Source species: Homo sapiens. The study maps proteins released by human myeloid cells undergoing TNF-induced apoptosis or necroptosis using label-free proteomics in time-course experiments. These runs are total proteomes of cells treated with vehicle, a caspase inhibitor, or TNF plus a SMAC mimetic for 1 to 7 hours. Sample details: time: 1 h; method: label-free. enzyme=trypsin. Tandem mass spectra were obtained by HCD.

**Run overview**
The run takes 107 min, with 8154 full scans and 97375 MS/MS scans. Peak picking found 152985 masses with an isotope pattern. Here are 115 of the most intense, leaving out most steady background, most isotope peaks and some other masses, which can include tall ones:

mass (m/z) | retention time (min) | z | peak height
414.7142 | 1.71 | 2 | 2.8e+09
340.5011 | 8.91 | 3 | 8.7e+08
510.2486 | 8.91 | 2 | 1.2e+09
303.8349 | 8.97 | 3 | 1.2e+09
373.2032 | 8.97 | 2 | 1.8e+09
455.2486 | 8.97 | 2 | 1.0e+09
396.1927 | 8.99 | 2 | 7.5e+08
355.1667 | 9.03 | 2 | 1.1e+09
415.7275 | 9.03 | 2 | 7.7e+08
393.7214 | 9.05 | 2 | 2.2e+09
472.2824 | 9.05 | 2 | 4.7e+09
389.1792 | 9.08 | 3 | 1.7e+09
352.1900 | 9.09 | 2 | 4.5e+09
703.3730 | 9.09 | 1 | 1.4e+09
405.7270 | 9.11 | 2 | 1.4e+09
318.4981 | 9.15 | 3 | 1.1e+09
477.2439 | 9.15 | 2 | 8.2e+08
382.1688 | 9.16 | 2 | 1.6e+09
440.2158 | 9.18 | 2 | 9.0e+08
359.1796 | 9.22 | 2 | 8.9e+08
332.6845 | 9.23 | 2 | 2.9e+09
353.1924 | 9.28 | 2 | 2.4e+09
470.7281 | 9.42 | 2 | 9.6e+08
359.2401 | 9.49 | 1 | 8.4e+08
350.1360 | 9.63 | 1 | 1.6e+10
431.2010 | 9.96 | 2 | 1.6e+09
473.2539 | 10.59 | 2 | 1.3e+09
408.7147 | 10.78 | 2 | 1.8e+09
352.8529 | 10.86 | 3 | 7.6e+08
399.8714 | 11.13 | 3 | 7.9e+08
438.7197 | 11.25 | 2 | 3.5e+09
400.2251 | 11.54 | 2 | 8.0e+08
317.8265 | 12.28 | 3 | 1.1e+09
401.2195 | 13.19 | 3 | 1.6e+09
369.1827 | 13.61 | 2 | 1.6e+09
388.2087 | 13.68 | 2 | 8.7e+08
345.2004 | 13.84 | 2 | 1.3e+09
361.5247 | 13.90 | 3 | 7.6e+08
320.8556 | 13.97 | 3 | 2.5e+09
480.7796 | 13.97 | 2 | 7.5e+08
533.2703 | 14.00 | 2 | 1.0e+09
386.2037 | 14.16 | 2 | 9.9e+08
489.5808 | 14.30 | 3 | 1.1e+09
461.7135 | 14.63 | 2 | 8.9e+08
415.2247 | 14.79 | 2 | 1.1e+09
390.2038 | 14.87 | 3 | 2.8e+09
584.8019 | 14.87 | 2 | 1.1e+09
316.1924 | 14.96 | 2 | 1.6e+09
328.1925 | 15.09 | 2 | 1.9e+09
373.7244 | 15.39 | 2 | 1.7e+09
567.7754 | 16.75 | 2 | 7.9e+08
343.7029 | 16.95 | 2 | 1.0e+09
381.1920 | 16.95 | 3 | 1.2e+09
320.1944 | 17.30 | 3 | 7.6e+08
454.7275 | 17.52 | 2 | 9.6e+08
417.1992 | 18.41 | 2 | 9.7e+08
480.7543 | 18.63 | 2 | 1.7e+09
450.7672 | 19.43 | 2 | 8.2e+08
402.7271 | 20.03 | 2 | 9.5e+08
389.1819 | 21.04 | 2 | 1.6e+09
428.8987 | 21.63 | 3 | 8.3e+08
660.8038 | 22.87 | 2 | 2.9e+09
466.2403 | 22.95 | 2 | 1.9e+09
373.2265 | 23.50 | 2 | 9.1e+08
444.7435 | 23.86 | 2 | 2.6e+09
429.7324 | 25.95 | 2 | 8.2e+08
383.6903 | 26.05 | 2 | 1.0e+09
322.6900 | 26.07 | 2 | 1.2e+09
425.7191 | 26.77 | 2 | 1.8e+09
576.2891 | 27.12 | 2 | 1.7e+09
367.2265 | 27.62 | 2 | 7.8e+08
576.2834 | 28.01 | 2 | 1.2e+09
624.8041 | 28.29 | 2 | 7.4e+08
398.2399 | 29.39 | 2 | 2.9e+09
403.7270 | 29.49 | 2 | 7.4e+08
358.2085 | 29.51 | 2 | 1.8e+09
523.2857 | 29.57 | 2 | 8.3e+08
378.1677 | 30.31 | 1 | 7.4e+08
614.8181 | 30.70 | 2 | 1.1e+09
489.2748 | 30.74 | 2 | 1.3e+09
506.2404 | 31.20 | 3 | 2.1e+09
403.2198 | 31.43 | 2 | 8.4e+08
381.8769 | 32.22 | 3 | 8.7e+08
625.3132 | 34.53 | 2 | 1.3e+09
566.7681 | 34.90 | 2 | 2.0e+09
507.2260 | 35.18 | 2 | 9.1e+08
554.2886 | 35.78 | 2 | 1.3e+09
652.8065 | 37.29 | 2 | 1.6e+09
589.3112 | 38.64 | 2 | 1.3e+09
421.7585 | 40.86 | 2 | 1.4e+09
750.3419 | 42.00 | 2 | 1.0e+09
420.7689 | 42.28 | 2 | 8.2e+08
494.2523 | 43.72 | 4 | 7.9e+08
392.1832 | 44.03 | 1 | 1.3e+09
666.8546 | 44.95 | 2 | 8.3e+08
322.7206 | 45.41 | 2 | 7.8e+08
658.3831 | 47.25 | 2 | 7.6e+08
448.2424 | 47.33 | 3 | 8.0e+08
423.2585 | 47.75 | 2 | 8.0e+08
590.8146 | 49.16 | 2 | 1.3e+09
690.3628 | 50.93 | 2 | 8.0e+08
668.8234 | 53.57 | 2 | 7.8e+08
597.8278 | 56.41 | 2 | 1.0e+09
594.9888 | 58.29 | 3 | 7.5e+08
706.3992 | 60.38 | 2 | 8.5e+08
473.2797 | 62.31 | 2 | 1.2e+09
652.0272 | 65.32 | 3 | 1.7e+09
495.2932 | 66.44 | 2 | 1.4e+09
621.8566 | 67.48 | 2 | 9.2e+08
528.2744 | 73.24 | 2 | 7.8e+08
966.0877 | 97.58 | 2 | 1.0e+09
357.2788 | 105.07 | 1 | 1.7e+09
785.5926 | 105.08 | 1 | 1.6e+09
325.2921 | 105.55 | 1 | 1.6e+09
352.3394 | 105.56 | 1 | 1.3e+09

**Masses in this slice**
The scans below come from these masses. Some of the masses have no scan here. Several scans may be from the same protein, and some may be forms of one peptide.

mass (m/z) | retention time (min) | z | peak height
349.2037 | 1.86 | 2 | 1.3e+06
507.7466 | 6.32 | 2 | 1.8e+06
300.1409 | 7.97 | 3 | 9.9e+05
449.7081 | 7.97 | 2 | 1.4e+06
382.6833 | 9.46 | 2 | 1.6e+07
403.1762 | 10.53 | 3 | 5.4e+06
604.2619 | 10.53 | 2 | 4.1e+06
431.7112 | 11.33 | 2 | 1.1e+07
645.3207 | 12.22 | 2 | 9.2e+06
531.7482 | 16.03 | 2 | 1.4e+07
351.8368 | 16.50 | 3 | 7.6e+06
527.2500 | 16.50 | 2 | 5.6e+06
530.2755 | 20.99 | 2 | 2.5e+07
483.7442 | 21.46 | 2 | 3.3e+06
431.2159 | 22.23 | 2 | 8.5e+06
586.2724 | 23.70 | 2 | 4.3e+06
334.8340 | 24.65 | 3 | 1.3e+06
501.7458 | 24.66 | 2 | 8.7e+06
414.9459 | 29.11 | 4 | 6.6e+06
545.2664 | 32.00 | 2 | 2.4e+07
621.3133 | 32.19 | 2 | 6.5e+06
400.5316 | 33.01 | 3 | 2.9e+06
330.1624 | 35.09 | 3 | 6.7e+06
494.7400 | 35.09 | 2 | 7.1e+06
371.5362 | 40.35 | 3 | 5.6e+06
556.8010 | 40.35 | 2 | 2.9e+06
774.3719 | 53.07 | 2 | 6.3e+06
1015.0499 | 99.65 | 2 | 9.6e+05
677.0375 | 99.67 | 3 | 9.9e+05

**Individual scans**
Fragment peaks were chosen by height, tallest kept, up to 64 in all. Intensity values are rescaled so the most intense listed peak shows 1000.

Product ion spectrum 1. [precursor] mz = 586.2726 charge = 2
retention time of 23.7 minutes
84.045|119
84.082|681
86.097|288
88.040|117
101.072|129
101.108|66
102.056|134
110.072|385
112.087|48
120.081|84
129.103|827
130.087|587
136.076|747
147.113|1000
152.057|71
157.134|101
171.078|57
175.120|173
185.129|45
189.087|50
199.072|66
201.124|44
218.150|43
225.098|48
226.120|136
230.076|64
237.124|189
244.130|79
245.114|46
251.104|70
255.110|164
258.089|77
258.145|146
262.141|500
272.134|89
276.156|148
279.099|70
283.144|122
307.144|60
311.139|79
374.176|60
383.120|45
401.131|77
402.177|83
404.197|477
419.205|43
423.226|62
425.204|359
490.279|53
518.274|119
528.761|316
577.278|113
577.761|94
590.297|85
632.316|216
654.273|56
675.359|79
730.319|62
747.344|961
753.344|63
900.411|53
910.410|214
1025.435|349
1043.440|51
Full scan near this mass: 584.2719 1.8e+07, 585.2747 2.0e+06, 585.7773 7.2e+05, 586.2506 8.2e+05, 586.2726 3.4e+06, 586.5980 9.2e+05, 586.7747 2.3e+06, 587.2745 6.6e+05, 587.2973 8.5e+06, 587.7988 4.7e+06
Identified fragments: 147.113 -> y1+, 262.141 -> y2+, 425.204 -> y3+, 654.273 -> y5+, 753.344 -> y6+, 900.411 -> y7+, 528.761 -> y8++, 272.134 -> b2+, 419.205 -> b3+, 518.274 -> b4+, 632.316 -> b5+, 747.344 -> b6+, 374.176 -> b6++, 910.410 -> b7+, 1025.435 -> b8+, 129.103 -> y1-H2O+, 130.087 -> y1-NH3+, 244.130 -> y2-H2O+, 245.114 -> y2-NH3+, 255.110 -> b2-NH3+, 402.177 -> b3-NH3+, 730.319 -> b6-NH3+, 88.040 -> a1+, 490.279 -> a4+, 577.761 -> parent-NH3++, 230.076 -> int ND, 251.104 -> int DY-CO, 279.099 -> int DY, 84.082 -> immonium K-NH3, 101.108 -> immonium K, 112.087 -> immonium R-NH3, 120.081 -> immonium F, 136.076 -> immonium Y
Proposed peptides:
1. DRFVNDYDK - 0.99

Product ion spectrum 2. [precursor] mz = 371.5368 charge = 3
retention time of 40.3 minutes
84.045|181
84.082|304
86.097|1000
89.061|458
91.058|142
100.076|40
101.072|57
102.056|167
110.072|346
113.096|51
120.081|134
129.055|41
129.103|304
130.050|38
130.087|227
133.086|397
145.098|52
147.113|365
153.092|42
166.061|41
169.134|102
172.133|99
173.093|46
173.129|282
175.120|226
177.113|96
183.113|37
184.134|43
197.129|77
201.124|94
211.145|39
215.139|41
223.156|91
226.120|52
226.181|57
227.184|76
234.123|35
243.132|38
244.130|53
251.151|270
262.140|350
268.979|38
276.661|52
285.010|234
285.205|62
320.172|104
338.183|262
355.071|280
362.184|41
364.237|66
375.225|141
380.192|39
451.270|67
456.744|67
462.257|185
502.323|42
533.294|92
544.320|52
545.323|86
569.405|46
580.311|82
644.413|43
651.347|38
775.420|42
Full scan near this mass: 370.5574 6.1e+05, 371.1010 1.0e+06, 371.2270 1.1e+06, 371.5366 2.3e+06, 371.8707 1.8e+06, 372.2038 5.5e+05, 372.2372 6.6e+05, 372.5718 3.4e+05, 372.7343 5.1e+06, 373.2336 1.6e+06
Identified fragments: 147.113 -> y1+, 262.140 -> y2+, 375.225 -> y3+, 462.257 -> y4+, 533.294 -> y5+, 775.420 -> y7+, 456.744 -> y8++, 201.124 -> b2+, 338.183 -> b3+, 451.270 -> b4+, 580.311 -> b5+, 651.347 -> b6+, 129.103 -> y1-H2O+, 130.087 -> y1-NH3+, 244.130 -> y2-H2O+, 183.113 -> b2-H2O+, 320.172 -> b3-H2O+, 173.129 -> a2+, 215.139 -> int LE-CO, 223.156 -> int LH-CO, 243.132 -> int LE, 251.151 -> int LH, 362.184 -> int HLE-H2O, 364.237 -> int LHL, 380.192 -> int HLE, 84.045 -> immonium E-H2O, 84.082 -> immonium K-NH3, 86.097 -> immonium L/I, 102.056 -> immonium E, 110.072 -> immonium H
Proposed peptides:
1. SLHLEASLDK - 0.99

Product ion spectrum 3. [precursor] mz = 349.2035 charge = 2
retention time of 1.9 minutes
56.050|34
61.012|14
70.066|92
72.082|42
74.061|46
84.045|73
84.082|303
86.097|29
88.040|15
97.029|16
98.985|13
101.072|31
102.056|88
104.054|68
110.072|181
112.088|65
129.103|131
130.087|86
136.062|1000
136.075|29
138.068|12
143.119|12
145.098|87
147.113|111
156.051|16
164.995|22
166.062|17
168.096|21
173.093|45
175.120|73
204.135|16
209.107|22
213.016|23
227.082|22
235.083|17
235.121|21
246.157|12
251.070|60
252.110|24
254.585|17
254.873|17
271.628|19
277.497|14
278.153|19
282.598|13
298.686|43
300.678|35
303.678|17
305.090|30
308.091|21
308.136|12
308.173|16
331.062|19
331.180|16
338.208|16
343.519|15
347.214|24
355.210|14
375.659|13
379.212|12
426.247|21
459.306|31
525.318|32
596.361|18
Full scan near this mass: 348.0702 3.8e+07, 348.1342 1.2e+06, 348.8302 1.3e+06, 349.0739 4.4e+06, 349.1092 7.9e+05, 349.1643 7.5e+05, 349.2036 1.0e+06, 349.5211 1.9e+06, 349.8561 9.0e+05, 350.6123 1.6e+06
Identified fragments: 147.113 -> y1+, 355.210 -> y3+, 426.247 -> y4+, 525.318 -> y5+, 596.361 -> y6+, 173.093 -> b2+, 129.103 -> y1-H2O+, 130.087 -> y1-NH3+, 74.061 -> a1+, 145.098 -> a2+, 72.082 -> immonium V, 84.082 -> immonium K-NH3, 110.072 -> immonium H
Proposed peptides:
1. TAVAHAK - 0.98

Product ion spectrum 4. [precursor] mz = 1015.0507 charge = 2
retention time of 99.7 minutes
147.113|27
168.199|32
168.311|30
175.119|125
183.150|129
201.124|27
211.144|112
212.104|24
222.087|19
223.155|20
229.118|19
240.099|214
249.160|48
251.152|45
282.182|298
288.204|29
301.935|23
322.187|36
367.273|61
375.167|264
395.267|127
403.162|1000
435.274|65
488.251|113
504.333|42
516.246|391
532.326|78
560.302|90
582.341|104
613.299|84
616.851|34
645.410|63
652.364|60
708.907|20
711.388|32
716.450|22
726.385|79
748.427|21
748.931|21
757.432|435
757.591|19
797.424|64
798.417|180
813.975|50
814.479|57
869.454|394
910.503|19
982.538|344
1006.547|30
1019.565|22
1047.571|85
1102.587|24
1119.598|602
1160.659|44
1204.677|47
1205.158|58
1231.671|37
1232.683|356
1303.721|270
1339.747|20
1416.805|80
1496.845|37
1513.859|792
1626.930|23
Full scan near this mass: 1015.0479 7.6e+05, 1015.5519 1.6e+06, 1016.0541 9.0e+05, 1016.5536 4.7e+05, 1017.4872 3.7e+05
Identified fragments: 175.119 -> y1+, 288.204 -> y2+, 435.274 -> y3+, 582.341 -> y4+, 711.388 -> y5+, 798.417 -> y6+, 869.454 -> y7+, 982.538 -> y8+, 1119.598 -> y9+, 560.302 -> y9++, 1232.683 -> y10+, 616.851 -> y10++, 1303.721 -> y11+, 652.364 -> y11++, 1416.805 -> y12+, 708.907 -> y12++, 1513.859 -> y13+, 757.432 -> y13++, 1626.930 -> y14+, 813.975 -> y14++, 240.099 -> b2+, 403.162 -> b3+, 516.246 -> b4+, 613.299 -> b5+, 726.385 -> b6+, 797.424 -> b7+, 910.503 -> b8+, 1047.571 -> b9+, 1160.659 -> b10+, 748.427 -> y13-H2O++, 222.087 -> b2-H2O+, 212.104 -> a2+, 375.167 -> a3+, 488.251 -> a4+, 1019.565 -> a9+, 1006.547 -> parent-NH3++, 183.150 -> int LP-CO, 211.144 -> int LP, 223.155 -> int LH-CO, 251.152 -> int LH, 282.182 -> int PLA, 322.187 -> int ALH, 395.267 -> int LPLA, 532.326 -> int PLALH, 645.410 -> int PLALHL, 748.931 -> y13-H2O++ iso1, 814.479 -> y14++ iso1
Proposed peptides:
1. [-17.0265]-QQYLPLALHLASEFFLR - 0.99

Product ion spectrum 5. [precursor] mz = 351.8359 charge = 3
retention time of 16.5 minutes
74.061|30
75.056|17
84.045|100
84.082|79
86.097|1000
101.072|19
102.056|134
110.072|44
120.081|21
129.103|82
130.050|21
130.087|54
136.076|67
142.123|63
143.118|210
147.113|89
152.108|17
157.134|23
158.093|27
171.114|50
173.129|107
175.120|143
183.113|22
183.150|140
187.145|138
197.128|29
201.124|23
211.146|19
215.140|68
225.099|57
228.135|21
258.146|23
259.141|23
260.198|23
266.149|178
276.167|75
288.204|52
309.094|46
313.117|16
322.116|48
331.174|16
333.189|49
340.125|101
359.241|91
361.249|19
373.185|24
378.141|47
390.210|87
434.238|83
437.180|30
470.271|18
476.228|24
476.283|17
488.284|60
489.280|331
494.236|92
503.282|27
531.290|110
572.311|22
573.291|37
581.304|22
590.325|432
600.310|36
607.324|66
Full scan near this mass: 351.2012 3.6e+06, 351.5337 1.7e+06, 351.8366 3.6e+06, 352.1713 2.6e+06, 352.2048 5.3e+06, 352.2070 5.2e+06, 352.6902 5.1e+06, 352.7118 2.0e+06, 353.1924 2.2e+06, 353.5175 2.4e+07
Identified fragments: 175.120 -> y1+, 288.204 -> y2+, 359.241 -> y3+, 488.284 -> y4+, 225.099 -> b2+, 340.125 -> b3+, 437.180 -> b4+, 158.093 -> y1-NH3+, 470.271 -> y4-H2O+, 322.116 -> b3-H2O+, 84.045 -> immonium E-H2O, 86.097 -> immonium L/I, 102.056 -> immonium E, 110.072 -> immonium H
Proposed peptides:
1. SHDPEEAIR - 0.99

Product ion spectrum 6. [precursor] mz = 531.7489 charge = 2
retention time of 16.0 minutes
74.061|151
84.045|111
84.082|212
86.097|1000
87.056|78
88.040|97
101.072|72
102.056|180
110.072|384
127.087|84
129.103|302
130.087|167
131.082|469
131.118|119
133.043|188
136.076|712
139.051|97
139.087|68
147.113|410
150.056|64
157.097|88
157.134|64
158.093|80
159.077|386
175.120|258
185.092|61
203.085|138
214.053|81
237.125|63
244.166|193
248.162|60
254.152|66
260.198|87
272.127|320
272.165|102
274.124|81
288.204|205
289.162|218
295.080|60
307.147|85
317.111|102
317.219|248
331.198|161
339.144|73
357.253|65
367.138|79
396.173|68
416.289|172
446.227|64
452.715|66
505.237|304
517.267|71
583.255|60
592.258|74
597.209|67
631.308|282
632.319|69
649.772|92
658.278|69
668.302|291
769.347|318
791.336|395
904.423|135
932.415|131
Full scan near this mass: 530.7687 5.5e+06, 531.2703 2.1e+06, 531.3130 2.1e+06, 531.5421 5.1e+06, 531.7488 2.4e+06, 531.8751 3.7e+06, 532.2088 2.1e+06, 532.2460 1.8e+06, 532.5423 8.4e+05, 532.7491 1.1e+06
Identified fragments: 147.113 -> y1+, 244.166 -> y2+, 331.198 -> y3+, 446.227 -> y4+, 517.267 -> y5+, 631.308 -> y6+, 791.336 -> y7+, 396.173 -> y7++, 904.423 -> y8+, 452.715 -> y8++, 159.077 -> b2+, 272.165 -> b3+, 129.103 -> y1-H2O+, 130.087 -> y1-NH3+, 254.152 -> b3-H2O+, 131.082 -> a2+, 84.082 -> immonium K-NH3, 86.097 -> immonium L/I, 87.056 -> immonium N, 88.040 -> immonium D, 133.043 -> immonium C(cam)
Proposed peptides:
1. SALC[+57.0215]NADSPK - 0.99

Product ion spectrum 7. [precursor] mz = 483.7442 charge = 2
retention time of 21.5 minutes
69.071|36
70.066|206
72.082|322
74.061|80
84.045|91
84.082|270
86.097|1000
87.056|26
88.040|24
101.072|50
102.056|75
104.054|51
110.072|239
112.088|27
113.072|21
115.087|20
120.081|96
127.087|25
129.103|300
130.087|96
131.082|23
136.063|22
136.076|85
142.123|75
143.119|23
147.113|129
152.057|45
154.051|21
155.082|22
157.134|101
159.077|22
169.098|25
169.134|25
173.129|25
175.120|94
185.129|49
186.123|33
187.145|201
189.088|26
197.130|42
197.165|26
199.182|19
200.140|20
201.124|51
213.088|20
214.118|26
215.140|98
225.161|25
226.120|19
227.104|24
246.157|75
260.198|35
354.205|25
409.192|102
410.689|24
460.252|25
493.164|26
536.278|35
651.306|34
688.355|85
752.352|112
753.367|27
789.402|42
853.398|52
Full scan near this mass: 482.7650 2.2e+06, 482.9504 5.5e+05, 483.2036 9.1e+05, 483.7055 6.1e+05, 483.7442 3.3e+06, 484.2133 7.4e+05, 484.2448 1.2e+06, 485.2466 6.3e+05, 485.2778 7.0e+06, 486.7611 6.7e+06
Identified fragments: 147.113 -> y1+, 260.198 -> y2+, 536.278 -> y4+, 651.306 -> y5+, 752.352 -> y6+, 853.398 -> y7+, 215.140 -> b2+, 129.103 -> y1-H2O+, 130.087 -> y1-NH3+, 688.355 -> y6-CH4SO+, 789.402 -> y7-CH4SO+, 197.130 -> b2-H2O+, 187.145 -> a2+, 493.164 -> int TDEM[+15.9949], 74.061 -> immonium T, 84.045 -> immonium E-H2O, 84.082 -> immonium K-NH3, 86.097 -> immonium L/I, 88.040 -> immonium D, 102.056 -> immonium E, 104.054 -> immonium M
Proposed peptides:
1. ITTDEM[+15.9949]IK - 0.99

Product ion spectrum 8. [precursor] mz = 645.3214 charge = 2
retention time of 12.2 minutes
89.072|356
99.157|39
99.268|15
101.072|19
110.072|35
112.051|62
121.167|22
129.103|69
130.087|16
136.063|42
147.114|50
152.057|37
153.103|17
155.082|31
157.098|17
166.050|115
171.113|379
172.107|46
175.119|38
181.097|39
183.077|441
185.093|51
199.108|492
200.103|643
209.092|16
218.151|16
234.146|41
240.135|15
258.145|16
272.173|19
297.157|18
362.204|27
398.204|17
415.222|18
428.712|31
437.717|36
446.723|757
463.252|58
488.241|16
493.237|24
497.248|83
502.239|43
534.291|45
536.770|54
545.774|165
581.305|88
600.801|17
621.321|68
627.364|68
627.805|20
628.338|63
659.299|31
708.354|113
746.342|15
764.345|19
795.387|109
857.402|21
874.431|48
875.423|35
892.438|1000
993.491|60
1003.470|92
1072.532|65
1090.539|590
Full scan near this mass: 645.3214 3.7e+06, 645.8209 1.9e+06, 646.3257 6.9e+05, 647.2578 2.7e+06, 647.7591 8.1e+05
Identified fragments: 147.114 -> y1+, 234.146 -> y2+, 362.204 -> y3+, 463.252 -> y4+, 534.291 -> y5+, 621.321 -> y6+, 708.354 -> y7+, 795.387 -> y8+, 892.438 -> y9+, 446.723 -> y9++, 993.491 -> y10+, 497.248 -> y10++, 1090.539 -> y11+, 545.774 -> y11++, 200.103 -> b2+, 297.157 -> b3+, 398.204 -> b4+, 129.103 -> y1-H2O+, 130.087 -> y1-NH3+, 874.431 -> y9-H2O+, 437.717 -> y9-H2O++, 488.241 -> y10-H2O++, 1072.532 -> y11-H2O+, 536.770 -> y11-H2O++, 600.801 -> y12-H2O++, 183.077 -> b2-NH3+, 172.107 -> a2+, 157.098 -> int PS-CO, 171.113 -> int PT-CO, 181.097 -> int PT-H2O, 185.093 -> int PS, 199.108 -> int PT, 101.072 -> immonium Q
Proposed peptides:
1. AQPTPSSSATQSK - 0.99

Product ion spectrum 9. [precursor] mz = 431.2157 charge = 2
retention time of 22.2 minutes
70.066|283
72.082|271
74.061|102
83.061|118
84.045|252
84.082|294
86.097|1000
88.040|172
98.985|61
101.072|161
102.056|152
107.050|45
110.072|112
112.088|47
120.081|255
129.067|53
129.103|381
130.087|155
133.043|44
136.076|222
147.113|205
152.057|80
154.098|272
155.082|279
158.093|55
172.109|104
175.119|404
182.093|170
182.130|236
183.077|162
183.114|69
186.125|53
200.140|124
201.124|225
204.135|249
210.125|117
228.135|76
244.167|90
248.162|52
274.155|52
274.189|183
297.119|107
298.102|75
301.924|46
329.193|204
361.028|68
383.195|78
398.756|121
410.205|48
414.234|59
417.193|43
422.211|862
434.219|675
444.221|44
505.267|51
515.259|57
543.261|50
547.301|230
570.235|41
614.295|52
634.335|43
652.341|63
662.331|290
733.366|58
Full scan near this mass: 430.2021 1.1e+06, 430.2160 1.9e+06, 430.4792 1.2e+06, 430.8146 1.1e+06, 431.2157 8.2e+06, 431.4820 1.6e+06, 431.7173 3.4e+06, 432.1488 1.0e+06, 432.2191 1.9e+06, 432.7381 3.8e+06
Identified fragments: 175.119 -> y1+, 274.189 -> y2+, 434.219 -> y3+, 547.301 -> y4+, 274.155 -> y4++, 662.331 -> y5+, 733.366 -> y6+, 158.093 -> y1-NH3+, 417.193 -> y3-NH3+, 182.093 -> b2-H2O+, 183.077 -> b2-NH3+, 297.119 -> b3-H2O+, 298.102 -> b3-NH3+, 410.205 -> b4-H2O+, 570.235 -> b5-H2O+, 101.072 -> a1+, 172.109 -> a2+, 422.211 -> parent-H2O++, 72.082 -> immonium V, 84.045 -> immonium Q-NH3, 86.097 -> immonium L/I, 88.040 -> immonium D, 112.088 -> immonium R-NH3, 133.043 -> immonium C(cam)
Proposed peptides:
1. QADIC[+57.0215]VR - 0.99

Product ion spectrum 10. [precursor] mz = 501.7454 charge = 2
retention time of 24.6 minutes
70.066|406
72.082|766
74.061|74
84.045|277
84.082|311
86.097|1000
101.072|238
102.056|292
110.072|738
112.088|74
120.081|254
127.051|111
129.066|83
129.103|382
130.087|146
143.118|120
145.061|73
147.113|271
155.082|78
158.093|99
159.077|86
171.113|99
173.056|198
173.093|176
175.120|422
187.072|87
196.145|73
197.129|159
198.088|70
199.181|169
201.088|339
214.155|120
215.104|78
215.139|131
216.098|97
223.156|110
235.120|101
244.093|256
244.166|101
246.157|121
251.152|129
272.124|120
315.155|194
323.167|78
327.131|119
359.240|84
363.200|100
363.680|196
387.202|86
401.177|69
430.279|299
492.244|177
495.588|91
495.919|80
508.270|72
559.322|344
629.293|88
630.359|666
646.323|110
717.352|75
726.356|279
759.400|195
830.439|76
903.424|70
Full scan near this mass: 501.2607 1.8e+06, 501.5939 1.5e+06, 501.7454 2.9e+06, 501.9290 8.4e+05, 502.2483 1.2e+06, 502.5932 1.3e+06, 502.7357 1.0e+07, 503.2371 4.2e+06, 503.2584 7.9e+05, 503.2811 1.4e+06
Identified fragments: 175.120 -> y1+, 246.157 -> y2+, 359.240 -> y3+, 430.279 -> y4+, 559.322 -> y5+, 630.359 -> y6+, 759.400 -> y7+, 830.439 -> y8+, 173.056 -> b2+, 244.093 -> b3+, 158.093 -> y1-NH3+, 145.061 -> a2+, 216.098 -> a3+, 272.124 -> int AEA, 84.045 -> immonium E-H2O, 86.097 -> immonium L/I, 102.056 -> immonium E, 112.088 -> immonium R-NH3
Proposed peptides:
1. GDAEAEALAR - 0.99

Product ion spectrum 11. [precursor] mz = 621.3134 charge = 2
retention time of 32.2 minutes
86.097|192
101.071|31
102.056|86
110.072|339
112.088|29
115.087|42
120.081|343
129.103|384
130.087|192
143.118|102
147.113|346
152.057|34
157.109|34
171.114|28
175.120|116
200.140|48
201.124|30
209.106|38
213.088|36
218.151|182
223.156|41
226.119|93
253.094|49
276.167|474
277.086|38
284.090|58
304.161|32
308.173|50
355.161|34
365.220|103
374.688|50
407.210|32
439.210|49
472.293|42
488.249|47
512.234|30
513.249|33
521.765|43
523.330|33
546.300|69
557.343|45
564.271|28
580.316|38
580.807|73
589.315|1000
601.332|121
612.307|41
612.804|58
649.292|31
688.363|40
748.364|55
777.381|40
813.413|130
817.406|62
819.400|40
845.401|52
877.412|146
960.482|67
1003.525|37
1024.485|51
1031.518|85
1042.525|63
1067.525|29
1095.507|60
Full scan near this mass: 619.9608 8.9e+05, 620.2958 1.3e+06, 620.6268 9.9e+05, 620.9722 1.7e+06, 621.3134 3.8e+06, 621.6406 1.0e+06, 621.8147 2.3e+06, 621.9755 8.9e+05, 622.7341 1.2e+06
Identified fragments: 147.113 -> y1+, 218.151 -> y2+, 365.220 -> y3+, 472.293 -> b4+, 601.332 -> b5+, 748.364 -> b6+, 374.688 -> b6++, 877.412 -> b7+, 439.210 -> b7++, 1024.485 -> b8+, 129.103 -> y1-H2O+, 130.087 -> y1-NH3+, 200.140 -> y2-H2O+, 201.124 -> y2-NH3+, 813.413 -> b7-CH4SO+, 960.482 -> b8-CH4SO+, 1031.518 -> b9-CH4SO+, 589.315 -> parent-CH4SO++, 612.307 -> parent-H2O++, 612.804 -> parent-NH3++, 86.097 -> immonium L/I, 102.056 -> immonium E, 112.088 -> immonium R-NH3, 120.081 -> immonium F
Proposed peptides:
1. RTTLEM[+15.9949]EFAK - 0.99

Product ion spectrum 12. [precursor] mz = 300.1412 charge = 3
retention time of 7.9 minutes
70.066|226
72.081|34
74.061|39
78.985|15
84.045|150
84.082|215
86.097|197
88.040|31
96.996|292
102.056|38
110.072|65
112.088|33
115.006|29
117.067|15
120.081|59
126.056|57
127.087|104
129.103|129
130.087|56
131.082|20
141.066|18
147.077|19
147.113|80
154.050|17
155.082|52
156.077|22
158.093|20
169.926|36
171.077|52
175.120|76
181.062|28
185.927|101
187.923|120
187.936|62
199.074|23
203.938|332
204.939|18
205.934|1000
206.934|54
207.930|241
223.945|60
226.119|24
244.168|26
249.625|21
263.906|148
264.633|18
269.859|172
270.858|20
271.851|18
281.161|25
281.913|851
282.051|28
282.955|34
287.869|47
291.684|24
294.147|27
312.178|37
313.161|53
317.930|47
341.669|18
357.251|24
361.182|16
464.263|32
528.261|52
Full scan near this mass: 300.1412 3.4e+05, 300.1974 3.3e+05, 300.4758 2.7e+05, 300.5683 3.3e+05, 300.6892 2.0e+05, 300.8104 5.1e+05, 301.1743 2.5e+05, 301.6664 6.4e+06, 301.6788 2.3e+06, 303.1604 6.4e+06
Identified fragments: 147.113 -> y1+, 74.061 -> y1++, 294.147 -> y2+, 528.261 -> y4+, 264.633 -> y4++, 313.161 -> y5++, 341.669 -> y6++, 129.103 -> y1-H2O+, 130.087 -> y1-NH3+, 464.263 -> y4-CH4SO+, 281.161 -> y5-CH4SO++, 199.074 -> b2-H2O+, 102.056 -> a1+, 70.066 -> immonium P, 84.045 -> immonium E-H2O, 84.082 -> immonium K-NH3, 110.072 -> immonium H
Proposed peptides:
1. ESGPPHM[+15.9949]K - 0.90

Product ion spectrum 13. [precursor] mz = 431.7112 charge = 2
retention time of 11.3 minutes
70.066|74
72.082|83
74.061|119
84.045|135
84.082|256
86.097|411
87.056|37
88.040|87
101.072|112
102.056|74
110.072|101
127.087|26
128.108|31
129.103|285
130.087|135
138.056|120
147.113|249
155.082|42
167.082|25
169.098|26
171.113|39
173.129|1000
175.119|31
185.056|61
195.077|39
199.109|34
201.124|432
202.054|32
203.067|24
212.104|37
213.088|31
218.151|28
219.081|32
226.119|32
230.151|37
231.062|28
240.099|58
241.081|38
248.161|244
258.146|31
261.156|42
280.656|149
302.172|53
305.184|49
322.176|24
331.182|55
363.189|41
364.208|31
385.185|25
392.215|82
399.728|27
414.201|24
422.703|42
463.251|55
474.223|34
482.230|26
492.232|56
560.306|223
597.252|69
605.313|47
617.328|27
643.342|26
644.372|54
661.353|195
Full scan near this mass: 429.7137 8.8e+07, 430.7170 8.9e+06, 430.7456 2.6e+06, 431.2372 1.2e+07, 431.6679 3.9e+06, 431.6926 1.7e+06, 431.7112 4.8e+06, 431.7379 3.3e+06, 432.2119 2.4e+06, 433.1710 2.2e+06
Identified fragments: 147.113 -> y1+, 248.161 -> y2+, 363.189 -> y3+, 492.232 -> y4+, 605.313 -> y5+, 129.103 -> y1-H2O+, 130.087 -> y1-NH3+, 230.151 -> y2-H2O+, 474.223 -> y4-H2O+, 240.099 -> b2-H2O+, 241.081 -> b2-NH3+, 482.230 -> b4-H2O+, 597.252 -> b5-H2O+, 101.072 -> a1+, 422.703 -> parent-H2O++, 74.061 -> immonium T, 84.045 -> immonium E-H2O, 84.082 -> immonium K-NH3, 86.097 -> immonium L/I, 88.040 -> immonium D, 102.056 -> immonium E
Proposed peptides:
1. QELEDTK - 0.99
Probably co-isolated: TVTPASSAK (2+), giving 201.124 -> b2+, 218.151 -> y2+, 302.172 -> b3+, 305.184 -> y3+, 392.215 -> y4+, 463.251 -> y5+, 560.306 -> y6+, 661.353 -> y7+

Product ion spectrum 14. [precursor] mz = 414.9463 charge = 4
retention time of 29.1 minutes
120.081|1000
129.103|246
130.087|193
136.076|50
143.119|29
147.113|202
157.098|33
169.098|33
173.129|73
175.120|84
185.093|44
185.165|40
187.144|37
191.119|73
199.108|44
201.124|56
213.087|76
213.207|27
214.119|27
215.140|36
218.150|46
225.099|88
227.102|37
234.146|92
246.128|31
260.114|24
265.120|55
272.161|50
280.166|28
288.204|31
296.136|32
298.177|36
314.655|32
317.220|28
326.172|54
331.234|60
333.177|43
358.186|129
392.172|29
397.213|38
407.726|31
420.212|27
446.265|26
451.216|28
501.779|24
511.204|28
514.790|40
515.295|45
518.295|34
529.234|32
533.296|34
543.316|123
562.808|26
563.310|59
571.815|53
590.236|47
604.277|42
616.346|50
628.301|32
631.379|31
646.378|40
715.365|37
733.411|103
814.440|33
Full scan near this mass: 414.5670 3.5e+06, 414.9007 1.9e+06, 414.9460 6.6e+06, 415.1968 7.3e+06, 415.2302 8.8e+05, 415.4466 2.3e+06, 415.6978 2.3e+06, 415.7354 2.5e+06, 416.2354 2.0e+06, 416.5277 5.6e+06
Identified fragments: 147.113 -> y1+, 218.150 -> y2+, 331.234 -> y3+, 446.265 -> y4+, 543.316 -> y5+, 272.161 -> y5++, 451.216 -> y11+++, 129.103 -> y1-H2O+, 130.087 -> y1-NH3+, 201.124 -> y2-NH3+, 191.119 -> a2+, 185.093 -> int PD-CO, 213.087 -> int PD, 225.099 -> int SH, 296.136 -> int ASH, 326.172 -> int PDL, 120.081 -> immonium F
Proposed peptides:
1. FASHC[+57.0215]LM[+15.9949]NHPDLAK - 0.90

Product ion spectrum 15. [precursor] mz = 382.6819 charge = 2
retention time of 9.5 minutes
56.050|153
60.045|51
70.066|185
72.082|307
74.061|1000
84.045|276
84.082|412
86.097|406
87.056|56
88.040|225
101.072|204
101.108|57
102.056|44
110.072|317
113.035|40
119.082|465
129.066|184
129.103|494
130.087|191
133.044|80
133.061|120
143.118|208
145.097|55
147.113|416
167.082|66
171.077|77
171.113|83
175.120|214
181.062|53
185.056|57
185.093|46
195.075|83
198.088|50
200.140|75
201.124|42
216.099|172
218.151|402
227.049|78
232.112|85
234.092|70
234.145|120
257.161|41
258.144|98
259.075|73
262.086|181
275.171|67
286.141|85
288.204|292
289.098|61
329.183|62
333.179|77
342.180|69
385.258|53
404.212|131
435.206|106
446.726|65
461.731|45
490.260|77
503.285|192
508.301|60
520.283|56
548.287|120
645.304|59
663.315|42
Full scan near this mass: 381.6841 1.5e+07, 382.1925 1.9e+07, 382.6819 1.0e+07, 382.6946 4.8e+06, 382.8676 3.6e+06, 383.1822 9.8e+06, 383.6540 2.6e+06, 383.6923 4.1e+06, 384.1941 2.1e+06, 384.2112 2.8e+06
Identified fragments: 147.113 -> y1+, 218.151 -> y2+, 333.179 -> y3+, 404.212 -> y4+, 503.285 -> y5+, 663.315 -> y6+, 262.086 -> b2+, 129.103 -> y1-H2O+, 130.087 -> y1-NH3+, 200.140 -> y2-H2O+, 201.124 -> y2-NH3+, 645.304 -> y6-H2O+, 74.061 -> a1+, 234.092 -> a2+, 286.141 -> int VAD, 72.082 -> immonium V, 84.082 -> immonium K-NH3, 88.040 -> immonium D, 101.108 -> immonium K, 133.044 -> immonium C(cam)
Proposed peptides:
1. TC[+57.0215]VADAK - 0.90

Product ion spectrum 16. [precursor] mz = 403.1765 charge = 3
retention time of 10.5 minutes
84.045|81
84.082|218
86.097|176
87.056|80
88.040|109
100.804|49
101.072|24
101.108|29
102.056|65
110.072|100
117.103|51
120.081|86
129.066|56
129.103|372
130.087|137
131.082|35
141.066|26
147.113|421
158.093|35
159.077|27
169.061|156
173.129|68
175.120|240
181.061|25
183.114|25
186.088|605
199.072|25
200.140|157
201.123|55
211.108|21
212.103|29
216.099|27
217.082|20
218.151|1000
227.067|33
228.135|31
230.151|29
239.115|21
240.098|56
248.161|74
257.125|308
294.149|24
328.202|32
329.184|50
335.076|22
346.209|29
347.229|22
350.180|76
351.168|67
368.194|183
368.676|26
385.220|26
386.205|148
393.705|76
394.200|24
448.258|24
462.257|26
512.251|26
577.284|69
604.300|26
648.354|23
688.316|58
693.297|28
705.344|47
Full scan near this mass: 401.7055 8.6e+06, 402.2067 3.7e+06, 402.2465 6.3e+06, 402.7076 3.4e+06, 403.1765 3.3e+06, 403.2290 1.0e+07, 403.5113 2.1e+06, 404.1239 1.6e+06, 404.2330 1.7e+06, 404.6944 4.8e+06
Identified fragments: 147.113 -> y1+, 294.149 -> y2+, 512.251 -> y4+, 368.676 -> y6++, 129.103 -> y1-H2O+, 130.087 -> y1-NH3+, 230.151 -> y2-CH4SO+, 448.258 -> y4-CH4SO+, 227.067 -> b2-NH3+, 87.056 -> a1+, 216.099 -> a2+, 84.045 -> immonium E-H2O, 84.082 -> immonium K-NH3, 101.108 -> immonium K, 102.056 -> immonium E, 110.072 -> immonium H, 120.081 -> immonium F
Proposed peptides:
1. NENNSHAFM[+15.9949]K - 0.90

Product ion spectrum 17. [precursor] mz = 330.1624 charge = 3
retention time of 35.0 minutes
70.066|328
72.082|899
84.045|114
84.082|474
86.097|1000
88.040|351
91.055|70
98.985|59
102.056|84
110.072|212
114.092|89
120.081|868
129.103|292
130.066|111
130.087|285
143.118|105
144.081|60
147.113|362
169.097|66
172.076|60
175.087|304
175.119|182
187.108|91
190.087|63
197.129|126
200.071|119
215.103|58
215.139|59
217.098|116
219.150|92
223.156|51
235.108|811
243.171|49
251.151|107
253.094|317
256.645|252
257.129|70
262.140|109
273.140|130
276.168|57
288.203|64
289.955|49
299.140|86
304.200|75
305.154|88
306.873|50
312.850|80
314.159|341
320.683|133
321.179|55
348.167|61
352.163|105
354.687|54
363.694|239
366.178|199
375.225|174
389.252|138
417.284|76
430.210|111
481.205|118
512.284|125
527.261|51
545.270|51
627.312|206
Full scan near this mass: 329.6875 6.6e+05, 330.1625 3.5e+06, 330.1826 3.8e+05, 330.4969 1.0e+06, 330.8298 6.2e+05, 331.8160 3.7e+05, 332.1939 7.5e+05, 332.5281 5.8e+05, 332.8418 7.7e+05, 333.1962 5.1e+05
Identified fragments: 147.113 -> y1+, 262.140 -> y2+, 375.225 -> y3+, 512.284 -> y4+, 256.645 -> y4++, 627.312 -> y5+, 314.159 -> y5++, 363.694 -> y6++, 129.103 -> y1-H2O+, 130.087 -> y1-NH3+, 305.154 -> y5-H2O++, 354.687 -> y6-H2O++, 88.040 -> a1+, 235.108 -> a2+, 187.108 -> int VD-CO, 215.103 -> int VD, 223.156 -> int HL-CO, 251.151 -> int HL, 253.094 -> int DH, 352.163 -> int VDH, 366.178 -> int DHL, 481.205 -> int DHLD, 72.082 -> immonium V, 84.082 -> immonium K-NH3, 86.097 -> immonium L/I, 110.072 -> immonium H, 120.081 -> immonium F
Proposed peptides:
1. DFVDHLDK - 0.99

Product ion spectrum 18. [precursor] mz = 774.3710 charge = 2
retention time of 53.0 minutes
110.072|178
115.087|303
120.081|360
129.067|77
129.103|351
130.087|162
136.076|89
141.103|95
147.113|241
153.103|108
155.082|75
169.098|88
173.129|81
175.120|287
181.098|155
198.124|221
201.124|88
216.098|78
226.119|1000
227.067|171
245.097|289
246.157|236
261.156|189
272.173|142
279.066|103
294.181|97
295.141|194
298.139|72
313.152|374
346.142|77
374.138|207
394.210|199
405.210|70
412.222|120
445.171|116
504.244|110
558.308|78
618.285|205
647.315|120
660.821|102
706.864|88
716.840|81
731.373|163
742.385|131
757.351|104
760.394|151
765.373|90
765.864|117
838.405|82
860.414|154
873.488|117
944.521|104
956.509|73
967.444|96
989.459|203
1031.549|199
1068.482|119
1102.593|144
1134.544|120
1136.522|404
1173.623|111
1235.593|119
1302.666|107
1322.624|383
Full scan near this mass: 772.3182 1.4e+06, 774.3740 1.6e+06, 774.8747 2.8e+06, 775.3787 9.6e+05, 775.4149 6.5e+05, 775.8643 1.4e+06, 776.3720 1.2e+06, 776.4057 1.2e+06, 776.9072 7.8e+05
Identified fragments: none made
Proposed peptides: not identified

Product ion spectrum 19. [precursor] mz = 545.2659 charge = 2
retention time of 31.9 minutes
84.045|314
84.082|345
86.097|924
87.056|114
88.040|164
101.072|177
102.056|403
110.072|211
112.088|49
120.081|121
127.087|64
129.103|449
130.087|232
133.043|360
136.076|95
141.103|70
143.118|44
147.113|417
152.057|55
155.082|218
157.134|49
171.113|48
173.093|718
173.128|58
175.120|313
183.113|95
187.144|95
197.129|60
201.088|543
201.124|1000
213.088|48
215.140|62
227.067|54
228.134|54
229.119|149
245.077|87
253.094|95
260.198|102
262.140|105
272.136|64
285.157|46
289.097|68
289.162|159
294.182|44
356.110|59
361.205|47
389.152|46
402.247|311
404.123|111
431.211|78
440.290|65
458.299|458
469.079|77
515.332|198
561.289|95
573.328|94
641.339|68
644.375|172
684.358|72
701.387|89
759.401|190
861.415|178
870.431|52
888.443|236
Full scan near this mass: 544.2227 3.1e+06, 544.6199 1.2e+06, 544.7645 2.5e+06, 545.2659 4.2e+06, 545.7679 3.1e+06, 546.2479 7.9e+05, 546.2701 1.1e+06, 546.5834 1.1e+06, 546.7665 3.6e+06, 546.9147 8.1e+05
Identified fragments: 147.113 -> y1+, 260.198 -> y2+, 458.299 -> y4+, 573.328 -> y5+, 701.387 -> y6+, 861.415 -> y7+, 431.211 -> y7++, 229.119 -> b2+, 389.152 -> b3+, 129.103 -> y1-H2O+, 130.087 -> y1-NH3+, 440.290 -> y4-H2O+, 684.358 -> y6-NH3+, 88.040 -> a1+, 201.124 -> a2+, 404.123 -> int C[+57.0215]QD, 84.045 -> immonium Q-NH3, 84.082 -> immonium K-NH3, 86.097 -> immonium L/I, 101.072 -> immonium Q, 133.043 -> immonium C(cam)
Proposed peptides:
1. DLC[+57.0215]QDPTIK - 0.99

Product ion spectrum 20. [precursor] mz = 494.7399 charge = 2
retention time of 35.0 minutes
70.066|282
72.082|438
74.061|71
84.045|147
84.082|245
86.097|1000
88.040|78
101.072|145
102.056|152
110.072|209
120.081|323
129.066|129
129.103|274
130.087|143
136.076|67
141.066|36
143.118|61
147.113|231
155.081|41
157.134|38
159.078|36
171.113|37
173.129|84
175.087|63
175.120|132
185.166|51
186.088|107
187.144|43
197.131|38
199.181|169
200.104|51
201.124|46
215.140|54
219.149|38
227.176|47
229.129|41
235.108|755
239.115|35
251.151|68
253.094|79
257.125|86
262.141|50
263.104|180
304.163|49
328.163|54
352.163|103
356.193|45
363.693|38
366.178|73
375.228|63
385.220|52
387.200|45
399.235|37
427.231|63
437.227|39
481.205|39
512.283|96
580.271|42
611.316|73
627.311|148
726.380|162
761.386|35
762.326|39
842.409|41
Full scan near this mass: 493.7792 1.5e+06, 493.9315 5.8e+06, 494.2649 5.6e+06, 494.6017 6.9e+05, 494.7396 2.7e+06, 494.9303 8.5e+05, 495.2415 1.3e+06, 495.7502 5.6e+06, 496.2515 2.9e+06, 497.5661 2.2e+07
Same neutral mass as scan 17, in a different charge state and at about the same time. Shared peaks include that scan's y1+, y2+, y3+, y4+, y5+ and y6++.
Identified fragments: 147.113 -> y1+, 262.141 -> y2+, 375.228 -> y3+, 512.283 -> y4+, 627.311 -> y5+, 726.380 -> y6+, 363.693 -> y6++, 437.227 -> y7++, 263.104 -> b2+, 129.103 -> y1-H2O+, 130.087 -> y1-NH3+, 88.040 -> a1+, 235.108 -> a2+, 251.151 -> int HL, 253.094 -> int DH, 352.163 -> int VDH, 366.178 -> int DHL, 481.205 -> int DHLD, 72.082 -> immonium V, 84.082 -> immonium K-NH3, 86.097 -> immonium L/I, 110.072 -> immonium H, 120.081 -> immonium F
Proposed peptides:
1. DFVDHLDK - 0.99
Probably co-isolated: AGGAAVVITEPEHTK (3+), giving 129.066 -> b2+, 186.088 -> b3+, 257.125 -> b4+, 328.163 -> b5+, 385.220 -> y3+, 427.231 -> b6+, 611.316 -> y5+

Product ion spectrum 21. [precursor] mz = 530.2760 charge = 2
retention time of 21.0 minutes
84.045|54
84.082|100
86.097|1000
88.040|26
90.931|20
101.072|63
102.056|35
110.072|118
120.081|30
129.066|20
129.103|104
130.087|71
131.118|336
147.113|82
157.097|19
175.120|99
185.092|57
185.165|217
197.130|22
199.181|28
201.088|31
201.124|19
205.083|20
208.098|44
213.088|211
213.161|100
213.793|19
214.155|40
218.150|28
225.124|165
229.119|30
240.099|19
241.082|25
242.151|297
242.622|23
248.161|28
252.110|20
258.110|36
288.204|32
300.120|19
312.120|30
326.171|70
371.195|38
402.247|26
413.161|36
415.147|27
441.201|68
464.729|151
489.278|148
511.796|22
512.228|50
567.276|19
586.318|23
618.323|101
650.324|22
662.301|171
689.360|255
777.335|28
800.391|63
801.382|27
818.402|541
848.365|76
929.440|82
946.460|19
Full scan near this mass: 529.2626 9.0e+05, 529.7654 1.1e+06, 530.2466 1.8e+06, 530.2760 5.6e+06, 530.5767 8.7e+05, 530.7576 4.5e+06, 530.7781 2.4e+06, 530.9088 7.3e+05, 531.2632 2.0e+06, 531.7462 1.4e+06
Identified fragments: 175.120 -> y1+, 288.204 -> y2+, 402.247 -> y3+, 489.278 -> y4+, 618.323 -> y5+, 689.360 -> y6+, 818.402 -> y7+, 946.460 -> y8+, 242.151 -> b2+, 371.195 -> b3+, 800.391 -> y7-H2O+, 801.382 -> y7-NH3+, 929.440 -> y8-NH3+, 464.729 -> y8-H2O++, 225.124 -> b2-NH3+, 214.155 -> a2+, 201.088 -> int EA, 240.099 -> int QE-H2O, 258.110 -> int QE, 84.045 -> immonium E-H2O, 86.097 -> immonium L/I, 101.072 -> immonium Q, 102.056 -> immonium E
Proposed peptides:
1. LQEAESNLR - 0.99

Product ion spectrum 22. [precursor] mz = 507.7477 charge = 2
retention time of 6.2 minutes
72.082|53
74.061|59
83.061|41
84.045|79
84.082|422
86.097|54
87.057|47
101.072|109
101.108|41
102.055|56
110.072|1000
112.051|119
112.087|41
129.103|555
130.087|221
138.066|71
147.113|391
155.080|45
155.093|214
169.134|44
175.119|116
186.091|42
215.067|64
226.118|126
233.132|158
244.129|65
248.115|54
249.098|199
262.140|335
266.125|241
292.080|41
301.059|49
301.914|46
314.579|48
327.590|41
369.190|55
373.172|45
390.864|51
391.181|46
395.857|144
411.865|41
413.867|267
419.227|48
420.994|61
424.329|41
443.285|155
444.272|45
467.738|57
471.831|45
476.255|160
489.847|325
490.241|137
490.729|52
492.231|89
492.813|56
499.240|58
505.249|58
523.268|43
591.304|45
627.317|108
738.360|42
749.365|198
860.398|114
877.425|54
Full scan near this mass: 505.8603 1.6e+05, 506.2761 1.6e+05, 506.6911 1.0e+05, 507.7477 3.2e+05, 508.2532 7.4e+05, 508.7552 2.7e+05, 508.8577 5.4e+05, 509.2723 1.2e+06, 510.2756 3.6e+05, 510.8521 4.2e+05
Identified fragments: 147.113 -> y1+, 262.140 -> y2+, 391.181 -> y3+, 492.231 -> y4+, 591.304 -> y5+, 749.365 -> y7+, 877.425 -> y8+, 266.125 -> b2+, 523.268 -> b5+, 129.103 -> y1-H2O+, 130.087 -> y1-NH3+, 244.129 -> y2-H2O+, 373.172 -> y3-H2O+, 860.398 -> y8-NH3+, 248.115 -> b2-H2O+, 249.098 -> b2-NH3+, 505.249 -> b5-H2O+, 499.240 -> parent-NH3++, 72.082 -> immonium V, 74.061 -> immonium T, 84.045 -> immonium E-H2O, 84.082 -> immonium K-NH3, 101.072 -> immonium Q, 101.108 -> immonium K, 102.055 -> immonium E, 110.072 -> immonium H
Proposed peptides:
1. HQGTVTEDK - 0.99

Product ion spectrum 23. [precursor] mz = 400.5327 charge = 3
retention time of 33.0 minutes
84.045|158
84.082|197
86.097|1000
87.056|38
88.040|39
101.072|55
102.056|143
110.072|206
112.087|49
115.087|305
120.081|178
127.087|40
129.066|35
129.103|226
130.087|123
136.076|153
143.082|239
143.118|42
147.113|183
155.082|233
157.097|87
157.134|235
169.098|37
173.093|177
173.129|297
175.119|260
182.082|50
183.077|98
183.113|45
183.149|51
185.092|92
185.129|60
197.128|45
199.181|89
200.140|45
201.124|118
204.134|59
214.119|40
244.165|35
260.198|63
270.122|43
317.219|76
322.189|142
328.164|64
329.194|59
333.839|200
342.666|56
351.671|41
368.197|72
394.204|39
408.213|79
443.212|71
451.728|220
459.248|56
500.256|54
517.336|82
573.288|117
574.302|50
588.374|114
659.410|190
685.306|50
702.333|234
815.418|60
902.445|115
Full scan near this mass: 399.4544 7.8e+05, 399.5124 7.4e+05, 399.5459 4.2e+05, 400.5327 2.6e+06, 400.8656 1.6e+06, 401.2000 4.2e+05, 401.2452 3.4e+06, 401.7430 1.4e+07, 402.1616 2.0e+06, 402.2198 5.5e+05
Identified fragments: 175.119 -> y1+, 322.189 -> y2+, 459.248 -> y3+, 573.288 -> y4+, 702.333 -> y5+, 351.671 -> y5++, 815.418 -> y6+, 408.213 -> y6++, 902.445 -> y7+, 451.728 -> y7++, 500.256 -> y8++, 333.839 -> y8+++, 685.306 -> y5-NH3+, 342.666 -> y5-H2O++, 443.212 -> y7-NH3++, 183.077 -> b2-H2O+, 102.056 -> a1+, 173.093 -> a2+, 157.097 -> int PS-CO, 169.098 -> int AP, 173.129 -> int SI-CO, 183.113 -> int SI-H2O, 185.092 -> int PS, 201.124 -> int SI, 84.045 -> immonium E-H2O, 86.097 -> immonium L/I, 87.056 -> immonium N, 110.072 -> immonium H, 112.087 -> immonium R-NH3, 120.081 -> immonium F
Proposed peptides:
1. EAPSIENHFR - 0.99

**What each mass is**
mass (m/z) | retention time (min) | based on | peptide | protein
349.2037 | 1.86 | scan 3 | TAVAHAK | MRPL22
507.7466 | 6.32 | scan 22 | HQGTVTEDK | SMARCC2
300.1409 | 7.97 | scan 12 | ESGPPHM[+15.9949]K | STAU1 (or a close relative)
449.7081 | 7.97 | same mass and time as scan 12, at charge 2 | ESGPPHM[+15.9949]K | STAU1 (or a close relative)
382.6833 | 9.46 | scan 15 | TC[+57.0215]VADAK | ARHGAP45
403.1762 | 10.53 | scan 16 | NENNSHAFM[+15.9949]K | PDS5A
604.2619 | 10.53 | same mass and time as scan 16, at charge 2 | NENNSHAFM[+15.9949]K | PDS5A
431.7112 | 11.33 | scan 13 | QELEDTK | ARHGAP45
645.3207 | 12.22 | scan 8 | AQPTPSSSATQSK | WDR5
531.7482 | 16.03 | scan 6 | SALC[+57.0215]NADSPK | PDS5A
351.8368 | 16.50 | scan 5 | SHDPEEAIR | PDS5A (or a close relative)
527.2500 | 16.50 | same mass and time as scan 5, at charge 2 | SHDPEEAIR | PDS5A (or a close relative)
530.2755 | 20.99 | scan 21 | LQEAESNLR | ARHGAP45
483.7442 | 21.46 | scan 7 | ITTDEM[+15.9949]IK | PDS5A
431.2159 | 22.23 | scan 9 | QADIC[+57.0215]VR | PDS5A
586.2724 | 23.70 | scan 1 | DRFVNDYDK | RCN2
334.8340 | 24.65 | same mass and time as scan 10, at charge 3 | GDAEAEALAR | SLC12A9
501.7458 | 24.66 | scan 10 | GDAEAEALAR | SLC12A9
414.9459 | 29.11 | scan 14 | FASHC[+57.0215]LM[+15.9949]NHPDLAK | PDS5A (or a close relative)
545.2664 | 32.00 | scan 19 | DLC[+57.0215]QDPTIK | CD38
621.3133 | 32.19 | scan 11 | RTTLEM[+15.9949]EFAK | ARHGAP45
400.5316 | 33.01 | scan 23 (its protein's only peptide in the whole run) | EAPSIENHFR | C2orf69 (rests on one peptide)
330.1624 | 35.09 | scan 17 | DFVDHLDK | ARRB2
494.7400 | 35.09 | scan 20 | DFVDHLDK | ARRB2
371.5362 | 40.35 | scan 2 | SLHLEASLDK | ARRB2
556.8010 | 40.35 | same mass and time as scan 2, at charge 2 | SLHLEASLDK | ARRB2
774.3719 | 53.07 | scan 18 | unlabelled | -
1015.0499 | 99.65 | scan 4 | [-17.0265]-QQYLPLALHLASEFFLR | PDS5A
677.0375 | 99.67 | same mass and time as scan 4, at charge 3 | [-17.0265]-QQYLPLALHLASEFFLR | PDS5A

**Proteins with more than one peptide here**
- Scans 2, 17 and 20: 2 peptides of Beta-arrestin-2 (ARRB2, P32121). These scans cover residues 27-34 and 197-206 of its 409 residues.
- Scans 4, 5, 6, 7, 9, 14 and 16: 7 peptides of Sister chromatid cohesion protein PDS5 homolog A (PDS5A, Q29RF7). These scans cover residues 36-43, 64-80, 346-359, 369-377, 585-591, 1042-1051 and 1090-1099 of its 1337 residues. 2 of the peptides could also come from a close relative.
- Scans 11, 13, 15 and 21: 4 peptides of Rho GTPase-activating protein 45 (ARHGAP45, Q92619). These scans cover residues 306-315, 395-403, 468-474 and 478-484 of its 1136 residues.